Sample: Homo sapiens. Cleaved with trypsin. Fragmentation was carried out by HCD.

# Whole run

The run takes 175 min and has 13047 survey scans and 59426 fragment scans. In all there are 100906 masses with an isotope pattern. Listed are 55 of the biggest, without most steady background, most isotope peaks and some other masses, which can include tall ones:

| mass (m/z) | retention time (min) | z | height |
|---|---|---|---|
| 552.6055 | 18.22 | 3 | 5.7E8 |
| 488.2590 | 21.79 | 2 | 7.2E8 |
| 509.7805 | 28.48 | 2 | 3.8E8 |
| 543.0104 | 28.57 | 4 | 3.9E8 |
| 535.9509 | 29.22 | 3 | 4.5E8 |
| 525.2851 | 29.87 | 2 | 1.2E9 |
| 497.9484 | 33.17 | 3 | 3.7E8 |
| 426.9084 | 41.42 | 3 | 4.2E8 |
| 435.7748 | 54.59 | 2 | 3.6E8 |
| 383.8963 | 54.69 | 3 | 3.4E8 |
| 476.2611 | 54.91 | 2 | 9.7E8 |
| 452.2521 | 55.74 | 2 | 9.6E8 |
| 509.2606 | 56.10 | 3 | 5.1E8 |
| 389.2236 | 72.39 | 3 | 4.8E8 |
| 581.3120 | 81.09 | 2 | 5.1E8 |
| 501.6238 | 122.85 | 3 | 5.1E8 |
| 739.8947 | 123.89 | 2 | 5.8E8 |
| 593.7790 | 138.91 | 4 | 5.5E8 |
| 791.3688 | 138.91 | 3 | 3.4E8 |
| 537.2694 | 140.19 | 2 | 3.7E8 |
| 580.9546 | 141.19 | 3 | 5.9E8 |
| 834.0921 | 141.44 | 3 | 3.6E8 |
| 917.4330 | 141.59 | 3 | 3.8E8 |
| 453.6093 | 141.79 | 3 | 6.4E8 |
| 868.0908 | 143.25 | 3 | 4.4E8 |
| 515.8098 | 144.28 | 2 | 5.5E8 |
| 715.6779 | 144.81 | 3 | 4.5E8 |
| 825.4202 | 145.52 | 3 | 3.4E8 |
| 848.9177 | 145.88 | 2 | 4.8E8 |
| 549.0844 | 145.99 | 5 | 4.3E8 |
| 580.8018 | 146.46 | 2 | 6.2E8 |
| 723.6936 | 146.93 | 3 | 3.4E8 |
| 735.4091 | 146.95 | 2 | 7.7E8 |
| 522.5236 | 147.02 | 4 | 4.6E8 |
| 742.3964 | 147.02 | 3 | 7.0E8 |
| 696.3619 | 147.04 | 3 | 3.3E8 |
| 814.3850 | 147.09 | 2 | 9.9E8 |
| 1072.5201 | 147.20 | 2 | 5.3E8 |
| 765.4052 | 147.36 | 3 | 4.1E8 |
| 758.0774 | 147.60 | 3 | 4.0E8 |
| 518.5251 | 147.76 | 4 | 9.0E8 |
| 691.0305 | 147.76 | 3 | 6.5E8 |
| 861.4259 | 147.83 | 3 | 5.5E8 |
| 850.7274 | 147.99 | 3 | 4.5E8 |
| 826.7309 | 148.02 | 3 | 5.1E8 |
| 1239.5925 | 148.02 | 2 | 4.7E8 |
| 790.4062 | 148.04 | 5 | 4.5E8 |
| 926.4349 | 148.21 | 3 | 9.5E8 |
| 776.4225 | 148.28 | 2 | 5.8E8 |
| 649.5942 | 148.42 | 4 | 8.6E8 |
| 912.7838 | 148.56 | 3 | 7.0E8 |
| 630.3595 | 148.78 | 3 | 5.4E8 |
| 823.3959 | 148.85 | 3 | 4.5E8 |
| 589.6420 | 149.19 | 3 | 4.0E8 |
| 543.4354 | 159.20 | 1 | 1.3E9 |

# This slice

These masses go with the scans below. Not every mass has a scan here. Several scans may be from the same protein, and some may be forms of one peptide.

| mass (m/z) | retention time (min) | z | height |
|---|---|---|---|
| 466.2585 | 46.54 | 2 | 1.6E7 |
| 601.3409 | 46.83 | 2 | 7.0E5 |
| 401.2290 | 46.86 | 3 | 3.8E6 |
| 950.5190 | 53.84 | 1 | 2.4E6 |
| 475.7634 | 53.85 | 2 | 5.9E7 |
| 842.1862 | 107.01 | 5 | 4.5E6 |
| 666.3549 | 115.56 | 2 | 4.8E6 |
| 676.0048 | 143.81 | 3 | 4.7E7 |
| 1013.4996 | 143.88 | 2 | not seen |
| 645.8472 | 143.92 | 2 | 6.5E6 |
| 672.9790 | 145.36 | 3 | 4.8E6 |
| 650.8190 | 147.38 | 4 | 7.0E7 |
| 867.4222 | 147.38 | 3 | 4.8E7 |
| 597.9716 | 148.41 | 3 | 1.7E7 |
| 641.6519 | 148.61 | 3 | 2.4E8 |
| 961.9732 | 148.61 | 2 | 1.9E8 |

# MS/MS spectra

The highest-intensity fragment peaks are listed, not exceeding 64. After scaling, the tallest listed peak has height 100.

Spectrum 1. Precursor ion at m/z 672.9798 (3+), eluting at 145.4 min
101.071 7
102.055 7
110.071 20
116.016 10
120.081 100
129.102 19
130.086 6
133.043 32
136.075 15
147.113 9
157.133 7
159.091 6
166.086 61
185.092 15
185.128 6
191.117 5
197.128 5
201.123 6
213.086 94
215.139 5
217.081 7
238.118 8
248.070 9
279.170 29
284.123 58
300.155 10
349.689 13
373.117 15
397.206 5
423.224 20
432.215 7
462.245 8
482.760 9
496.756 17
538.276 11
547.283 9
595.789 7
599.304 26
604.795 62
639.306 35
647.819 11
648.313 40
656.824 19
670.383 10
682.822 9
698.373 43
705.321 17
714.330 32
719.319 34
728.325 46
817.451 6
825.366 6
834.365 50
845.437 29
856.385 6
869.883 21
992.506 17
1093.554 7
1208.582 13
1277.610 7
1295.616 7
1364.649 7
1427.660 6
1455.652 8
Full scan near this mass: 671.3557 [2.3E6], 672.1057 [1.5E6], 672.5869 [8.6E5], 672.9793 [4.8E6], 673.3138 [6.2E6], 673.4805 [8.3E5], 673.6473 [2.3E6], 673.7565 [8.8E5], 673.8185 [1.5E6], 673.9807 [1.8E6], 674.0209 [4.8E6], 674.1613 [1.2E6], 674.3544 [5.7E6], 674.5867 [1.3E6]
Call: YRAAHVFFTDSC(+57.02)PDALF
Chance of being right: 99%
Peaks accounted for:
101.071 7 ?
102.055 7 ?
110.071 20 Imm-H
116.016 10 ?
120.081 100 Imm-F
129.102 19 ?
130.086 6 ?
133.043 32 Imm-C(cam)
136.075 15 Imm-Y
147.113 9 ?
157.133 7 internal-AL-CO
159.091 6 ?
166.086 61 y1
185.092 15 internal-PD-CO
185.128 6 internal-AL
191.117 5 ?
197.128 5 ?
201.123 6 ?
213.086 94 internal-PD
215.139 5 ?
217.081 7 internal-TD
238.118 8 ?
248.070 9 internal-SC(+57.02)
279.170 29 y2
284.123 58 internal-PDA
300.155 10 b5(2+)
349.689 13 b6(2+)
373.117 15 internal-C(+57.02)PD
397.206 5 internal-PDAL
423.224 20 b7(2+)
432.215 7 ?
462.245 8 b4
482.760 9 ?
496.756 17 b8(2+)
538.276 11 b9-H2O(2+)
547.283 9 b9(2+)
595.789 7 b10-H2O(2+)
599.304 26 b5
604.795 62 b10(2+)
639.306 35 b11-H2O(2+)
647.819 11 ?
648.313 40 b11(2+)
656.824 19 ?
670.383 10 ?
682.822 9 ?
698.373 43 b6
705.321 17 ?
714.330 32 ?
719.319 34 b12-H2O(2+)
728.325 46 b12(2+)
817.451 6 ?
825.366 6 b14-H2O(2+)
834.365 50 b14(2+)
845.437 29 b7
856.385 6 ?
869.883 21 b15(2+)
992.506 17 b8
1093.554 7 b9
1208.582 13 b10
1277.610 7 b11-H2O
1295.616 7 b11
1364.649 7 ?
1427.660 6 ?
1455.652 8 b12

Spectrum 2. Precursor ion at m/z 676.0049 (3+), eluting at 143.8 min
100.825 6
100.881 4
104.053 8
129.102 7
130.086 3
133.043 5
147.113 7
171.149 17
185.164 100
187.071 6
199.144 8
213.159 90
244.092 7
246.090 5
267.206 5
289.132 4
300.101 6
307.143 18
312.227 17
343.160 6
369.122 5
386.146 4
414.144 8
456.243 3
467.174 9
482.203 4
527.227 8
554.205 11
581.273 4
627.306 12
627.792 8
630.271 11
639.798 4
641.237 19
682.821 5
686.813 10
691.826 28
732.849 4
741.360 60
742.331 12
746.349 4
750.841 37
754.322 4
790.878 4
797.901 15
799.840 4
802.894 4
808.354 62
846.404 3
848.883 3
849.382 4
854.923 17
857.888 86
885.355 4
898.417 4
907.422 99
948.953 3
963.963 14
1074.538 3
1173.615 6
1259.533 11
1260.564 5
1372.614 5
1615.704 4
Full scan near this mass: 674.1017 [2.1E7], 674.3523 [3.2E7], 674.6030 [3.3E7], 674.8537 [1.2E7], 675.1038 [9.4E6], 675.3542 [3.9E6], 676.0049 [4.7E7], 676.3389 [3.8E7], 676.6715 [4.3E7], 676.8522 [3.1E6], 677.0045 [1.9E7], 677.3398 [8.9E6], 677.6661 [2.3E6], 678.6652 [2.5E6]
Call: VLVVDQLSMRMLSSC(+57.02)C(+57.02)K
Chance of being right: 99%
Peaks accounted for:
100.825 6 ?
100.881 4 ?
104.053 8 Imm-M
129.102 7 y1-H2O
130.086 3 y1-NH3
133.043 5 Imm-C(cam)
147.113 7 y1
171.149 17 internal-VV-CO
185.164 100 a2
187.071 6 ?
199.144 8 internal-VV
213.159 90 b2
244.092 7 internal-DQ
246.090 5 ?
267.206 5 ?
289.132 4 y2-H2O
300.101 6 ?
307.143 18 y2
312.227 17 b3
343.160 6 internal-VDQ
369.122 5 ?
386.146 4 ?
414.144 8 ?
456.243 3 internal-VDQL
467.174 9 y3
482.203 4 ?
527.227 8 ?
554.205 11 y4
581.273 4 ?
627.306 12 ?
627.792 8 ?
630.271 11 y10(2+)
639.798 4 ?
641.237 19 y5
682.821 5 ?
686.813 10 y11(2+)
691.826 28 ?
732.849 4 ?
741.360 60 ?
742.331 12 y12-NH3(2+)
746.349 4 ?
750.841 37 y12(2+)
754.322 4 y6
790.878 4 ?
797.901 15 ?
799.840 4 y13-NH3(2+)
802.894 4 ?
808.354 62 y13(2+)
846.404 3 ?
848.883 3 y14-H2O(2+)
849.382 4 y14-NH3(2+)
854.923 17 ?
857.888 86 y14(2+)
885.355 4 y7
898.417 4 y15-H2O(2+)
907.422 99 y15(2+)
948.953 3 ?
963.963 14 y16(2+)
1074.538 3 ?
1173.615 6 ?
1259.533 11 y10
1260.564 5 ?
1372.614 5 y11
1615.704 4 y13

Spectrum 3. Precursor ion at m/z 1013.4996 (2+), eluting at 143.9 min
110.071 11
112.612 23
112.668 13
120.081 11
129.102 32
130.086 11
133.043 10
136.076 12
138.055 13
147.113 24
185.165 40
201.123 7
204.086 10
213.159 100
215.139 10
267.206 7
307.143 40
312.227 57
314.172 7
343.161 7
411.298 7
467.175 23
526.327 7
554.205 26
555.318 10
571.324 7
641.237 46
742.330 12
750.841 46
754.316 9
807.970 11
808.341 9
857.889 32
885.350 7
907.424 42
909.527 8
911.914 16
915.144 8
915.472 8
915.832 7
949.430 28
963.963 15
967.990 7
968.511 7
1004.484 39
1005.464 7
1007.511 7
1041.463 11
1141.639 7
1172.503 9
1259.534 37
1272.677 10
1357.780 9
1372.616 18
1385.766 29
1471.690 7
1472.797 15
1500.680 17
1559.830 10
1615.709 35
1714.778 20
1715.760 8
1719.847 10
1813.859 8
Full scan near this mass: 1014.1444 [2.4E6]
Same neutral mass as scan 2, at another charge and at about the same time. Shared peaks include that scan's y6, y10, y11, y12(2+), y13, y14(2+), y15(2+) and y16(2+).
Call: VLVVDQLSMRMLSSC(+57.02)C(+57.02)K
Chance of being right: 99%
Peaks accounted for:
110.071 11 ?
112.612 23 ?
112.668 13 ?
120.081 11 ?
129.102 32 y1-H2O
130.086 11 y1-NH3
133.043 10 Imm-C(cam)
136.076 12 ?
138.055 13 ?
147.113 24 y1
185.165 40 a2
201.123 7 internal-LS
204.086 10 ?
213.159 100 b2
215.139 10 ?
267.206 7 ?
307.143 40 y2
312.227 57 b3
314.172 7 internal-VVD
343.161 7 internal-VDQ
411.298 7 b4
467.175 23 y3
526.327 7 b5
554.205 26 y4
555.318 10 ?
571.324 7 b10(2+)
641.237 46 y5
742.330 12 y12-NH3(2+)
750.841 46 y12(2+)
754.316 9 y6
807.970 11 ?
808.341 9 ?
857.889 32 y14(2+)
885.350 7 ?
907.424 42 y15(2+)
909.527 8 ?
911.914 16 ?
915.144 8 ?
915.472 8 ?
915.832 7 ?
949.430 28 ?
963.963 15 y16(2+)
967.990 7 ?
968.511 7 b9-NH3
1004.484 39 p-H2O(2+)
1005.464 7 ?
1007.511 7 ?
1041.463 11 y8
1141.639 7 b10
1172.503 9 y9
1259.534 37 y10
1272.677 10 b11
1357.780 9 ?
1372.616 18 y11
1385.766 29 b12
1471.690 7 ?
1472.797 15 b13
1500.680 17 y12
1559.830 10 b14
1615.709 35 y13
1714.778 20 y14
1715.760 8 ?
1719.847 10 b15
1813.859 8 ?

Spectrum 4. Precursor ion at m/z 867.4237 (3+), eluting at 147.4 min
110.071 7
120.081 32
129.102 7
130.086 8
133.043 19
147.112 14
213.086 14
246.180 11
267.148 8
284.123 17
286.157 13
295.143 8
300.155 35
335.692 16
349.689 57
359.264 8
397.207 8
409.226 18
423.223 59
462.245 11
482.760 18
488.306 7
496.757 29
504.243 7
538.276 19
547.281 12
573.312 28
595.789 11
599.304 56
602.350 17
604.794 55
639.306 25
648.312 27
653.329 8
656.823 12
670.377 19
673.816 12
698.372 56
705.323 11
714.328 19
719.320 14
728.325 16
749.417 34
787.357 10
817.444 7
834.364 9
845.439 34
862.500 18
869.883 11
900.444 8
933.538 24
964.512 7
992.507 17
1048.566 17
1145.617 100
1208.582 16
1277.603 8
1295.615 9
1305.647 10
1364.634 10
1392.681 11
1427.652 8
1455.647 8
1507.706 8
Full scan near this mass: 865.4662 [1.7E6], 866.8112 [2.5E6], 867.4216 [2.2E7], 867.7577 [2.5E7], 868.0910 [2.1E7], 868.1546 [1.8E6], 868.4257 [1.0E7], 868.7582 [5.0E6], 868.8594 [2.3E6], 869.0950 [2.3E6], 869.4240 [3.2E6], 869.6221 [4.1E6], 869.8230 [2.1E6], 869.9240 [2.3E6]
Relative to scan 1, the neutral mass is about 583.33 Da heavier. Recurring here: that scan's b10, b10(2+), b11, b11(2+), b12, b12(2+), b14(2+) and b15(2+). Moved by the same mass: that scan's y1 to 749.417 (y6 here), y2 to 862.500 (y7 here).
Call: YRAAHVFFTDSC(+57.02)PDALFNELVK
Chance of being right: 99%
Peaks accounted for:
110.071 7 Imm-H
120.081 32 Imm-F
129.102 7 y1-H2O
130.086 8 y1-NH3
133.043 19 Imm-C(cam)
147.112 14 y1
213.086 14 internal-PD
246.180 11 y2
267.148 8 internal-FF-CO
284.123 17 internal-PDA
286.157 13 ?
295.143 8 internal-FF
300.155 35 b5(2+)
335.692 16 ?
349.689 57 b6(2+)
359.264 8 y3
397.207 8 internal-PDAL
409.226 18 ?
423.223 59 b7(2+)
462.245 11 b4
482.760 18 ?
488.306 7 y4
496.757 29 b8(2+)
504.243 7 internal-LFNE
538.276 19 b9-H2O(2+)
547.281 12 b9(2+)
573.312 28 y10(2+)
595.789 11 b10-H2O(2+)
599.304 56 b5
602.350 17 y5
604.794 55 b10(2+)
639.306 25 b11-H2O(2+)
648.312 27 b11(2+)
653.329 8 y11(2+)
656.823 12 ?
670.377 19 a6
673.816 12 ?
698.372 56 b6
705.323 11 ?
714.328 19 ?
719.320 14 b12-H2O(2+)
728.325 16 b12(2+)
749.417 34 y6
787.357 10 ?
817.444 7 a7
834.364 9 b14(2+)
845.439 34 b7
862.500 18 y7
869.883 11 b15(2+)
900.444 8 ?
933.538 24 y8
964.512 7 a8
992.507 17 b8
1048.566 17 y9
1145.617 100 y10
1208.582 16 b10
1277.603 8 b11-H2O
1295.615 9 b11
1305.647 10 y11
1364.634 10 ?
1392.681 11 y12
1427.652 8 a12
1455.647 8 b12
1507.706 8 y13

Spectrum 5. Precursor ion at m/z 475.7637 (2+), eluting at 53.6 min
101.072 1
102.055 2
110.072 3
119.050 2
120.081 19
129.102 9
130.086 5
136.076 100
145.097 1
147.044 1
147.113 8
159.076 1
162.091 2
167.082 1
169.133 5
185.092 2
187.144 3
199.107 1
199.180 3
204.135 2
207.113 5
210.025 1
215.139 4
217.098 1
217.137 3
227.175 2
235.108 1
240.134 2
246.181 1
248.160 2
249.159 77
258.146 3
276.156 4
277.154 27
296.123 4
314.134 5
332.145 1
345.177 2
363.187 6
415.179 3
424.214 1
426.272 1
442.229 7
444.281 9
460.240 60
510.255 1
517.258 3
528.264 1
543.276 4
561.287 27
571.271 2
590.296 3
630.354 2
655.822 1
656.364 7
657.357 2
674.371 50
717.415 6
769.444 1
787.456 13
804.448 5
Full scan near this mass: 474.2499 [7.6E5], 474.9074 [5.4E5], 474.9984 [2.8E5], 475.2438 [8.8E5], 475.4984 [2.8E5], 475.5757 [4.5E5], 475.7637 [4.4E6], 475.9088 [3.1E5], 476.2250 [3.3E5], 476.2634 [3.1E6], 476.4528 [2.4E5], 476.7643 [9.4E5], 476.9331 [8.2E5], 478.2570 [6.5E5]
Call: YLITPSEK
Chance of being right: 99%
Peaks accounted for:
101.072 1 ?
102.055 2 Imm-E
110.072 3 ?
119.050 2 ?
120.081 19 ?
129.102 9 y1-H2O
130.086 5 y1-NH3
136.076 100 Imm-Y
145.097 1 ?
147.044 1 ?
147.113 8 y1
159.076 1 ?
162.091 2 ?
167.082 1 internal-PS-H2O
169.133 5 ?
185.092 2 internal-PS
187.144 3 internal-IT-CO
199.107 1 internal-TP
199.180 3 internal-LI-CO
204.135 2 ?
207.113 5 ?
210.025 1 ?
215.139 4 internal-IT
217.098 1 ?
217.137 3 ?
227.175 2 internal-LI
235.108 1 ?
240.134 2 ?
246.181 1 ?
248.160 2 ?
249.159 77 a2
258.146 3 y2-H2O
276.156 4 y2
277.154 27 b2
296.123 4 internal-PSE-H2O
314.134 5 internal-PSE
332.145 1 ?
345.177 2 y3-H2O
363.187 6 y3
415.179 3 internal-TPSE
424.214 1 ?
426.272 1 ?
442.229 7 y4-H2O
444.281 9 ?
460.240 60 y4
510.255 1 ?
517.258 3 ?
528.264 1 ?
543.276 4 y5-H2O
561.287 27 y5
571.271 2 ?
590.296 3 ?
630.354 2 ?
655.822 1 ?
656.364 7 y6-H2O
657.357 2 b6-H2O
674.371 50 y6
717.415 6 ?
769.444 1 y7-H2O
787.456 13 y7
804.448 5 ?

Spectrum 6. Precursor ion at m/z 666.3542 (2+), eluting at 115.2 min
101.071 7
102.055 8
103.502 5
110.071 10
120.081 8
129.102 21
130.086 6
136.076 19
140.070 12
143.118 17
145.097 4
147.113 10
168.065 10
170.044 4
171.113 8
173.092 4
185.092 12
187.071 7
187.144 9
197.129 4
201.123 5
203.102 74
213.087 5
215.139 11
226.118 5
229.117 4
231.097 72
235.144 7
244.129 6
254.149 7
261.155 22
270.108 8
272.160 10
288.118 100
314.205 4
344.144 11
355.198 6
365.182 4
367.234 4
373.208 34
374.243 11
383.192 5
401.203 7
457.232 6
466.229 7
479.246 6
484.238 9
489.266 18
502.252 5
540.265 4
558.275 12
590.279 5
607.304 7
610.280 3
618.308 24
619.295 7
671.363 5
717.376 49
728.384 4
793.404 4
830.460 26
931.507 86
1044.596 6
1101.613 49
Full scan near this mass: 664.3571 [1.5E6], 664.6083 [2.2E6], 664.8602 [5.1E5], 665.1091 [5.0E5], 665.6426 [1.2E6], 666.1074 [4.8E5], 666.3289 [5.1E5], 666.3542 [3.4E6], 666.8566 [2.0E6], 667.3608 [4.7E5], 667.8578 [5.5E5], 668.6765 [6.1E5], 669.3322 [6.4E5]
Call: TEGITIVEDINK
Chance of being right: 99%
Peaks accounted for:
101.071 7 ?
102.055 8 Imm-E
103.502 5 ?
110.071 10 ?
120.081 8 ?
129.102 21 y1-H2O
130.086 6 y1-NH3
136.076 19 ?
140.070 12 ?
143.118 17 internal-GI-CO
145.097 4 ?
147.113 10 y1
168.065 10 ?
170.044 4 ?
171.113 8 internal-GI
173.092 4 ?
185.092 12 ?
187.071 7 internal-EG
187.144 9 internal-IT-CO
197.129 4 internal-IT-H2O
201.123 5 internal-VE-CO
203.102 74 a2
213.087 5 b2-H2O
215.139 11 internal-IT
226.118 5 ?
229.117 4 internal-VE
231.097 72 b2
235.144 7 ?
244.129 6 y2-NH3
254.149 7 internal-GIT-H2O
261.155 22 y2
270.108 8 b3-H2O
272.160 10 internal-GIT
288.118 100 b3
314.205 4 internal-TIV
344.144 11 internal-VED
355.198 6 ?
365.182 4 ?
367.234 4 ?
373.208 34 a4
374.243 11 y3
383.192 5 b4-H2O
401.203 7 b4
457.232 6 internal-IVED
466.229 7 ?
479.246 6 ?
484.238 9 b5-H2O
489.266 18 y4
502.252 5 b5
540.265 4 ?
558.275 12 ?
590.279 5 ?
607.304 7 ?
610.280 3 ?
618.308 24 y5
619.295 7 ?
671.363 5 ?
717.376 49 y6
728.384 4 ?
793.404 4 ?
830.460 26 y7
931.507 86 y8
1044.596 6 y9
1101.613 49 y10

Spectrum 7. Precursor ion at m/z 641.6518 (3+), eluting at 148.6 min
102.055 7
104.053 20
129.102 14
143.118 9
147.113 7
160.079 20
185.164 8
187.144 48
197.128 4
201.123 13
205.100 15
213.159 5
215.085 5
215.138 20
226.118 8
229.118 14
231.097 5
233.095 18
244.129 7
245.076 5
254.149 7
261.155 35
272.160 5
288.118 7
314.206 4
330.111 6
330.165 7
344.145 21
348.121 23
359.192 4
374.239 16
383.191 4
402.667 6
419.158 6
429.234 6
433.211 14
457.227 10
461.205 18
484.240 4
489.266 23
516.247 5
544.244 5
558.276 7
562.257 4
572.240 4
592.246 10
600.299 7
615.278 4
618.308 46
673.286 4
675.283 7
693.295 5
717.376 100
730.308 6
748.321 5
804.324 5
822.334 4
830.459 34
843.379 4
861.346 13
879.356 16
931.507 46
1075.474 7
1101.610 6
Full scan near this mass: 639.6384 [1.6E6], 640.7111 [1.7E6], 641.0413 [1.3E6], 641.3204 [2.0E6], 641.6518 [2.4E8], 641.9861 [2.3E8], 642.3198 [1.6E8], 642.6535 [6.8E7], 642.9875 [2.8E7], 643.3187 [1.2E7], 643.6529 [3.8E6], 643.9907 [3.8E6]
Relative to scan 6, the neutral mass is about 591.24 Da heavier. Recurring here: that scan's y2, y3, y4, y5, y6, y7, y8 and y10. Moved by the same mass: scan 6's b2 to 822.334 (b7 here), b3 to 879.356 (b8 here).
Call: MTDIMTEGITIVEDINK
Chance of being right: 99%
Peaks accounted for:
102.055 7 Imm-E
104.053 20 Imm-M
129.102 14 y1-H2O
143.118 9 ?
147.113 7 y1
160.079 20 ?
185.164 8 internal-IV-CO
187.144 48 internal-IT-CO
197.128 4 internal-IT-H2O
201.123 13 internal-DI-CO
205.100 15 a2
213.159 5 internal-IV
215.085 5 b2-H2O
215.138 20 internal-IT
226.118 8 ?
229.118 14 internal-DI
231.097 5 internal-TE
233.095 18 b2
244.129 7 y2-NH3
245.076 5 internal-ED
254.149 7 internal-GIT-H2O
261.155 35 y2
272.160 5 internal-GIT
288.118 7 internal-TEG
314.206 4 internal-TIV
330.111 6 b3-H2O
330.165 7 internal-TDI
344.145 21 internal-VED
348.121 23 b3
359.192 4 y6(2+)
374.239 16 y3
383.191 4 ?
402.667 6 ?
419.158 6 internal-MTEG
429.234 6 ?
433.211 14 a4
457.227 10 internal-IVED
461.205 18 b4
484.240 4 ?
489.266 23 y4
516.247 5 ?
544.244 5 ?
558.276 7 ?
562.257 4 ?
572.240 4 ?
592.246 10 b5
600.299 7 y5-H2O
615.278 4 ?
618.308 46 y5
673.286 4 ?
675.283 7 b6-H2O
693.295 5 b6
717.376 100 y6
730.308 6 ?
748.321 5 ?
804.324 5 b7-H2O
822.334 4 b7
830.459 34 y7
843.379 4 ?
861.346 13 b8-H2O
879.356 16 b8
931.507 46 y8
1075.474 7 b10-H2O
1101.610 6 y10

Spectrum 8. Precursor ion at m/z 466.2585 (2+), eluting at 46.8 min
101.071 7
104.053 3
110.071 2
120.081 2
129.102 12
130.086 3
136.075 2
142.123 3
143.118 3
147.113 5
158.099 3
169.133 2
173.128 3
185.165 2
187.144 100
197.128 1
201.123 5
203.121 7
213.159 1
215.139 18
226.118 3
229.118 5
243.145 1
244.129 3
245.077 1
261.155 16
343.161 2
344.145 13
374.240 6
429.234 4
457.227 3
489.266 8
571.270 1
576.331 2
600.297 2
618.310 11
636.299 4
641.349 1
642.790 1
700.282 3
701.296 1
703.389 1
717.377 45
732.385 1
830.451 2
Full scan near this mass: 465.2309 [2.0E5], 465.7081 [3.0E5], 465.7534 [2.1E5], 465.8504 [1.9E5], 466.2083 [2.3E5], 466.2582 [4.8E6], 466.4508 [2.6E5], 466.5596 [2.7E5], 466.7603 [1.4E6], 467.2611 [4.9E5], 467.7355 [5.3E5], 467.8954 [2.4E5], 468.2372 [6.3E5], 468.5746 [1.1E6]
Compared with scan 6, this peptide measures about 400.19 Da lighter. The peaks in common include scan 6's y1, y2, y3, y4, y5 and y6.
Call: TIVEDINK
Chance of being right: 99%
Peaks accounted for:
101.071 7 ?
104.053 3 ?
110.071 2 ?
120.081 2 ?
129.102 12 y1-H2O
130.086 3 y1-NH3
136.075 2 ?
142.123 3 ?
143.118 3 ?
147.113 5 y1
158.099 3 ?
169.133 2 ?
173.128 3 ?
185.165 2 internal-IV-CO
187.144 100 a2
197.128 1 b2-H2O
201.123 5 internal-VE-CO
203.121 7 ?
213.159 1 internal-IV
215.139 18 b2
226.118 3 ?
229.118 5 internal-VE
243.145 1 y2-H2O
244.129 3 y2-NH3
245.077 1 internal-ED
261.155 16 y2
343.161 2 internal-DIN
344.145 13 internal-VED
374.240 6 y3
429.234 4 ?
457.227 3 internal-IVED
489.266 8 y4
571.270 1 ?
576.331 2 ?
600.297 2 y5-H2O
618.310 11 y5
636.299 4 ?
641.349 1 ?
642.790 1 ?
700.282 3 ?
701.296 1 ?
703.389 1 ?
717.377 45 y6
732.385 1 ?
830.451 2 ?

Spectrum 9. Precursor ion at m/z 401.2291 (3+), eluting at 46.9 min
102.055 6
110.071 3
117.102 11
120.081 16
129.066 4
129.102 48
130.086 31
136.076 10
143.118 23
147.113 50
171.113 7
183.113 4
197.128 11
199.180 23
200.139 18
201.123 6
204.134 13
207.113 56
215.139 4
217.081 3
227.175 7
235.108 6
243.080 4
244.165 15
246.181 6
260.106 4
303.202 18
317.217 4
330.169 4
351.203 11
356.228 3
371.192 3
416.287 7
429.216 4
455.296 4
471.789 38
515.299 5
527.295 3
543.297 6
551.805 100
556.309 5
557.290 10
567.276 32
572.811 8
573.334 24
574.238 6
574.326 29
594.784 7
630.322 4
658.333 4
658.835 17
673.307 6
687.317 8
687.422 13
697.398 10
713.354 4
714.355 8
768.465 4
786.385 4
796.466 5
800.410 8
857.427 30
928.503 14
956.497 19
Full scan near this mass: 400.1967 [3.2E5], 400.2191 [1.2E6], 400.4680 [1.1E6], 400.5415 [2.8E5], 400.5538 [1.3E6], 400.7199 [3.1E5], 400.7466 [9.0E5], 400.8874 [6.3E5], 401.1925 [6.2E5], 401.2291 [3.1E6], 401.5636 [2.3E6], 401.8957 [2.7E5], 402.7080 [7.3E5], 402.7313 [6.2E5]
Call: VC(+57.02)ARGEIIGVK
Chance of being right: 99%
Peaks accounted for:
102.055 6 Imm-E
110.071 3 ?
117.102 11 ?
120.081 16 ?
129.066 4 ?
129.102 48 y1-H2O
130.086 31 y1-NH3
136.076 10 ?
143.118 23 ?
147.113 50 y1
171.113 7 ?
183.113 4 ?
197.128 11 ?
199.180 23 ?
200.139 18 ?
201.123 6 ?
204.134 13 ?
207.113 56 ?
215.139 4 ?
217.081 3 ?
227.175 7 ?
235.108 6 ?
243.080 4 ?
244.165 15 ?
246.181 6 y2
260.106 4 b2
303.202 18 y3
317.217 4 ?
330.169 4 ?
351.203 11 ?
356.228 3 ?
371.192 3 ?
416.287 7 y4
429.216 4 ?
455.296 4 ?
471.789 38 y9(2+)
515.299 5 ?
527.295 3 ?
543.297 6 y10-NH3(2+)
551.805 100 y10(2+)
556.309 5 ?
557.290 10 ?
567.276 32 ?
572.811 8 ?
573.334 24 ?
574.238 6 ?
574.326 29 ?
594.784 7 ?
630.322 4 ?
658.333 4 ?
658.835 17 ?
673.307 6 b6
687.317 8 ?
687.422 13 ?
697.398 10 ?
713.354 4 ?
714.355 8 ?
768.465 4 ?
786.385 4 b7
796.466 5 ?
800.410 8 ?
857.427 30 ?
928.503 14 a9
956.497 19 b9

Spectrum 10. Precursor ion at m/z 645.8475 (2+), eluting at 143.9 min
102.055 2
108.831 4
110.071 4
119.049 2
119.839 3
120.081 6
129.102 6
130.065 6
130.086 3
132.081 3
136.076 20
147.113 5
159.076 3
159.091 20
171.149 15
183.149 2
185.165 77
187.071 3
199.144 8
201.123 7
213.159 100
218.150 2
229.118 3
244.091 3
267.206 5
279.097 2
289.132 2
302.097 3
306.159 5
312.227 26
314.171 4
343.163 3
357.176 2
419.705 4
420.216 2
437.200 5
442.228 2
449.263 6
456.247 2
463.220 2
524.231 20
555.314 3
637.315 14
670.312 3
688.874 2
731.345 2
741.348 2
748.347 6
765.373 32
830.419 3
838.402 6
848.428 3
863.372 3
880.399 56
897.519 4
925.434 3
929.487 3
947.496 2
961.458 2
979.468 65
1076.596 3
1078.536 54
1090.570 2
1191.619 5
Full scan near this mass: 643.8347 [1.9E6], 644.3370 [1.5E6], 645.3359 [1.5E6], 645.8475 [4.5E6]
Compared with scan 3, the neutral mass is about 735.30 Da lighter. Recurring here: scan 3's b2 and b3. Shifted by that mass: scan 3's y8 to 306.159 (y2 here), y9 to 437.200 (y3 here), y10 to 524.231 (y4 here), y11 to 637.315 (y5 here), y12 to 765.373 (y6 here).
Call: VLVVDQLSMRM
Chance of being right: 99%
Peaks accounted for:
102.055 2 ?
108.831 4 ?
110.071 4 ?
119.049 2 ?
119.839 3 ?
120.081 6 ?
129.102 6 ?
130.065 6 ?
130.086 3 ?
132.081 3 ?
136.076 20 ?
147.113 5 ?
159.076 3 ?
159.091 20 ?
171.149 15 internal-VV-CO
183.149 2 ?
185.165 77 a2
187.071 3 ?
199.144 8 internal-VV
201.123 7 internal-LS
213.159 100 b2
218.150 2 ?
229.118 3 ?
244.091 3 internal-DQ
267.206 5 ?
279.097 2 ?
289.132 2 y2-NH3
302.097 3 ?
306.159 5 y2
312.227 26 b3
314.171 4 internal-VVD
343.163 3 internal-VDQ
357.176 2 internal-DQL
419.705 4 ?
420.216 2 ?
437.200 5 y3
442.228 2 internal-VVDQ
449.263 6 ?
456.247 2 internal-VDQL
463.220 2 ?
524.231 20 y4
555.314 3 ?
637.315 14 y5
670.312 3 ?
688.874 2 ?
731.345 2 ?
741.348 2 ?
748.347 6 y6-NH3
765.373 32 y6
830.419 3 ?
838.402 6 ?
848.428 3 ?
863.372 3 y7-NH3
880.399 56 y7
897.519 4 ?
925.434 3 ?
929.487 3 ?
947.496 2 ?
961.458 2 y8-H2O
979.468 65 y8
1076.596 3 ?
1078.536 54 y9
1090.570 2 ?
1191.619 5 y10

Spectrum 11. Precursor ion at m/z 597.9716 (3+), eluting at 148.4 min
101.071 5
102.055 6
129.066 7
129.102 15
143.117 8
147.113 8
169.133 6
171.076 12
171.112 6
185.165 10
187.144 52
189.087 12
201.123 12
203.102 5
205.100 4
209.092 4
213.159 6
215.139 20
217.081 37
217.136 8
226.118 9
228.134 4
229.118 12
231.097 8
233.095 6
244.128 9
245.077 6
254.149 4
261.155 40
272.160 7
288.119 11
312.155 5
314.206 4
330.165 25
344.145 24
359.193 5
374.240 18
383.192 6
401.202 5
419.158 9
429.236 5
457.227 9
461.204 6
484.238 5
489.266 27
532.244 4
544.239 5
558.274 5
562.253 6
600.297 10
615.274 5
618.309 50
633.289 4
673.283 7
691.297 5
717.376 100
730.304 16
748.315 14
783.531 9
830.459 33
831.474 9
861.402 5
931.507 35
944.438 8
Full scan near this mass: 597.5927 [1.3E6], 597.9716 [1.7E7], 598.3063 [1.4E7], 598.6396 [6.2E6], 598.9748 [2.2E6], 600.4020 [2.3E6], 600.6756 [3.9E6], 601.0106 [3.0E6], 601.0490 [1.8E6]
Against scan 7, this peptide measures about 131.04 Da lighter. Shared peaks include scan 7's y2, y3, y4, y5, y6, y6(2+), y7 and y8. Moved by the same mass: that scan's b3 to 217.081 (b2 here), b4 to 330.165 (b3 here), b5 to 461.204 (b4 here), b6 to 562.253 (b5 here), b7 to 691.297 (b6 here).
Call: TDIMTEGITIVEDINK
Chance of being right: 99%
Peaks accounted for:
101.071 5 ?
102.055 6 Imm-E
129.066 7 ?
129.102 15 y1-H2O
143.117 8 internal-GI-CO
147.113 8 y1
169.133 6 ?
171.076 12 ?
171.112 6 internal-GI
185.165 10 internal-IV-CO
187.144 52 internal-IT-CO
189.087 12 a2
201.123 12 internal-DI-CO
203.102 5 internal-TE-CO
205.100 4 internal-MT-CO
209.092 4 ?
213.159 6 internal-IV
215.139 20 internal-IT
217.081 37 b2
217.136 8 ?
226.118 9 ?
228.134 4 internal-IN
229.118 12 internal-DI
231.097 8 internal-TE
233.095 6 internal-MT
244.128 9 y2-NH3
245.077 6 internal-ED
254.149 4 internal-GIT-H2O
261.155 40 y2
272.160 7 internal-GIT
288.119 11 internal-TEG
312.155 5 b3-H2O
314.206 4 internal-TIV
330.165 25 b3
344.145 24 internal-VED
359.193 5 y6(2+)
374.240 18 y3
383.192 6 ?
401.202 5 internal-TEGI
419.158 9 internal-MTEG
429.236 5 ?
457.227 9 internal-IVED
461.204 6 b4
484.238 5 ?
489.266 27 y4
532.244 4 ?
544.239 5 b5-H2O
558.274 5 ?
562.253 6 b5
600.297 10 y5-H2O
615.274 5 ?
618.309 50 y5
633.289 4 ?
673.283 7 b6-H2O
691.297 5 b6
717.376 100 y6
730.304 16 b7-H2O
748.315 14 b7
783.531 9 ?
830.459 33 y7
831.474 9 ?
861.402 5 b8
931.507 35 y8
944.438 8 b9-H2O

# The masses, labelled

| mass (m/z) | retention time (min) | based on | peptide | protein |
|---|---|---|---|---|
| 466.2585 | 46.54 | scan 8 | TIVEDINK | STXBP1 (or a close relative) |
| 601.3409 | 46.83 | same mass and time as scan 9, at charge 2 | VC(+57.02)ARGEIIGVK | PPA1 |
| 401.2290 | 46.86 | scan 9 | VC(+57.02)ARGEIIGVK | PPA1 |
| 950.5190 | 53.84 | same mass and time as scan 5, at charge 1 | YLITPSEK | STXBP1 |
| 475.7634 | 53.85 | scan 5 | YLITPSEK | STXBP1 |
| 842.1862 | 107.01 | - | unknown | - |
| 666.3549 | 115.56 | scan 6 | TEGITIVEDINK | STXBP1 |
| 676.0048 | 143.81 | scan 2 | VLVVDQLSMRMLSSC(+57.02)C(+57.02)K | STXBP1 |
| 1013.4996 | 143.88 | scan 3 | VLVVDQLSMRMLSSC(+57.02)C(+57.02)K | STXBP1 |
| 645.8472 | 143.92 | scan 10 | VLVVDQLSMRM | STXBP1 |
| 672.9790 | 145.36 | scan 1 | YRAAHVFFTDSC(+57.02)PDALF | STXBP1 |
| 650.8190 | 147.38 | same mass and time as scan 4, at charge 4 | YRAAHVFFTDSC(+57.02)PDALFNELVK | STXBP1 |
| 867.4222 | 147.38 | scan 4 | YRAAHVFFTDSC(+57.02)PDALFNELVK | STXBP1 |
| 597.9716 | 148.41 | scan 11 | TDIMTEGITIVEDINK | STXBP1 |
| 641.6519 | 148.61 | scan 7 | MTDIMTEGITIVEDINK | STXBP1 |
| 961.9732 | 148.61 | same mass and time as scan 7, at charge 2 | MTDIMTEGITIVEDINK | STXBP1 |

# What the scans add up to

- Scans 1, 2, 3, 4, 5, 6, 7, 8, 10 and 11: 9 peptides of Syntaxin-binding protein 1 (STXBP1, P61764). These scans cover residues 30-63, 75-82 and 99-120 of its 594 residues. 1 of the peptides could also come from a close relative.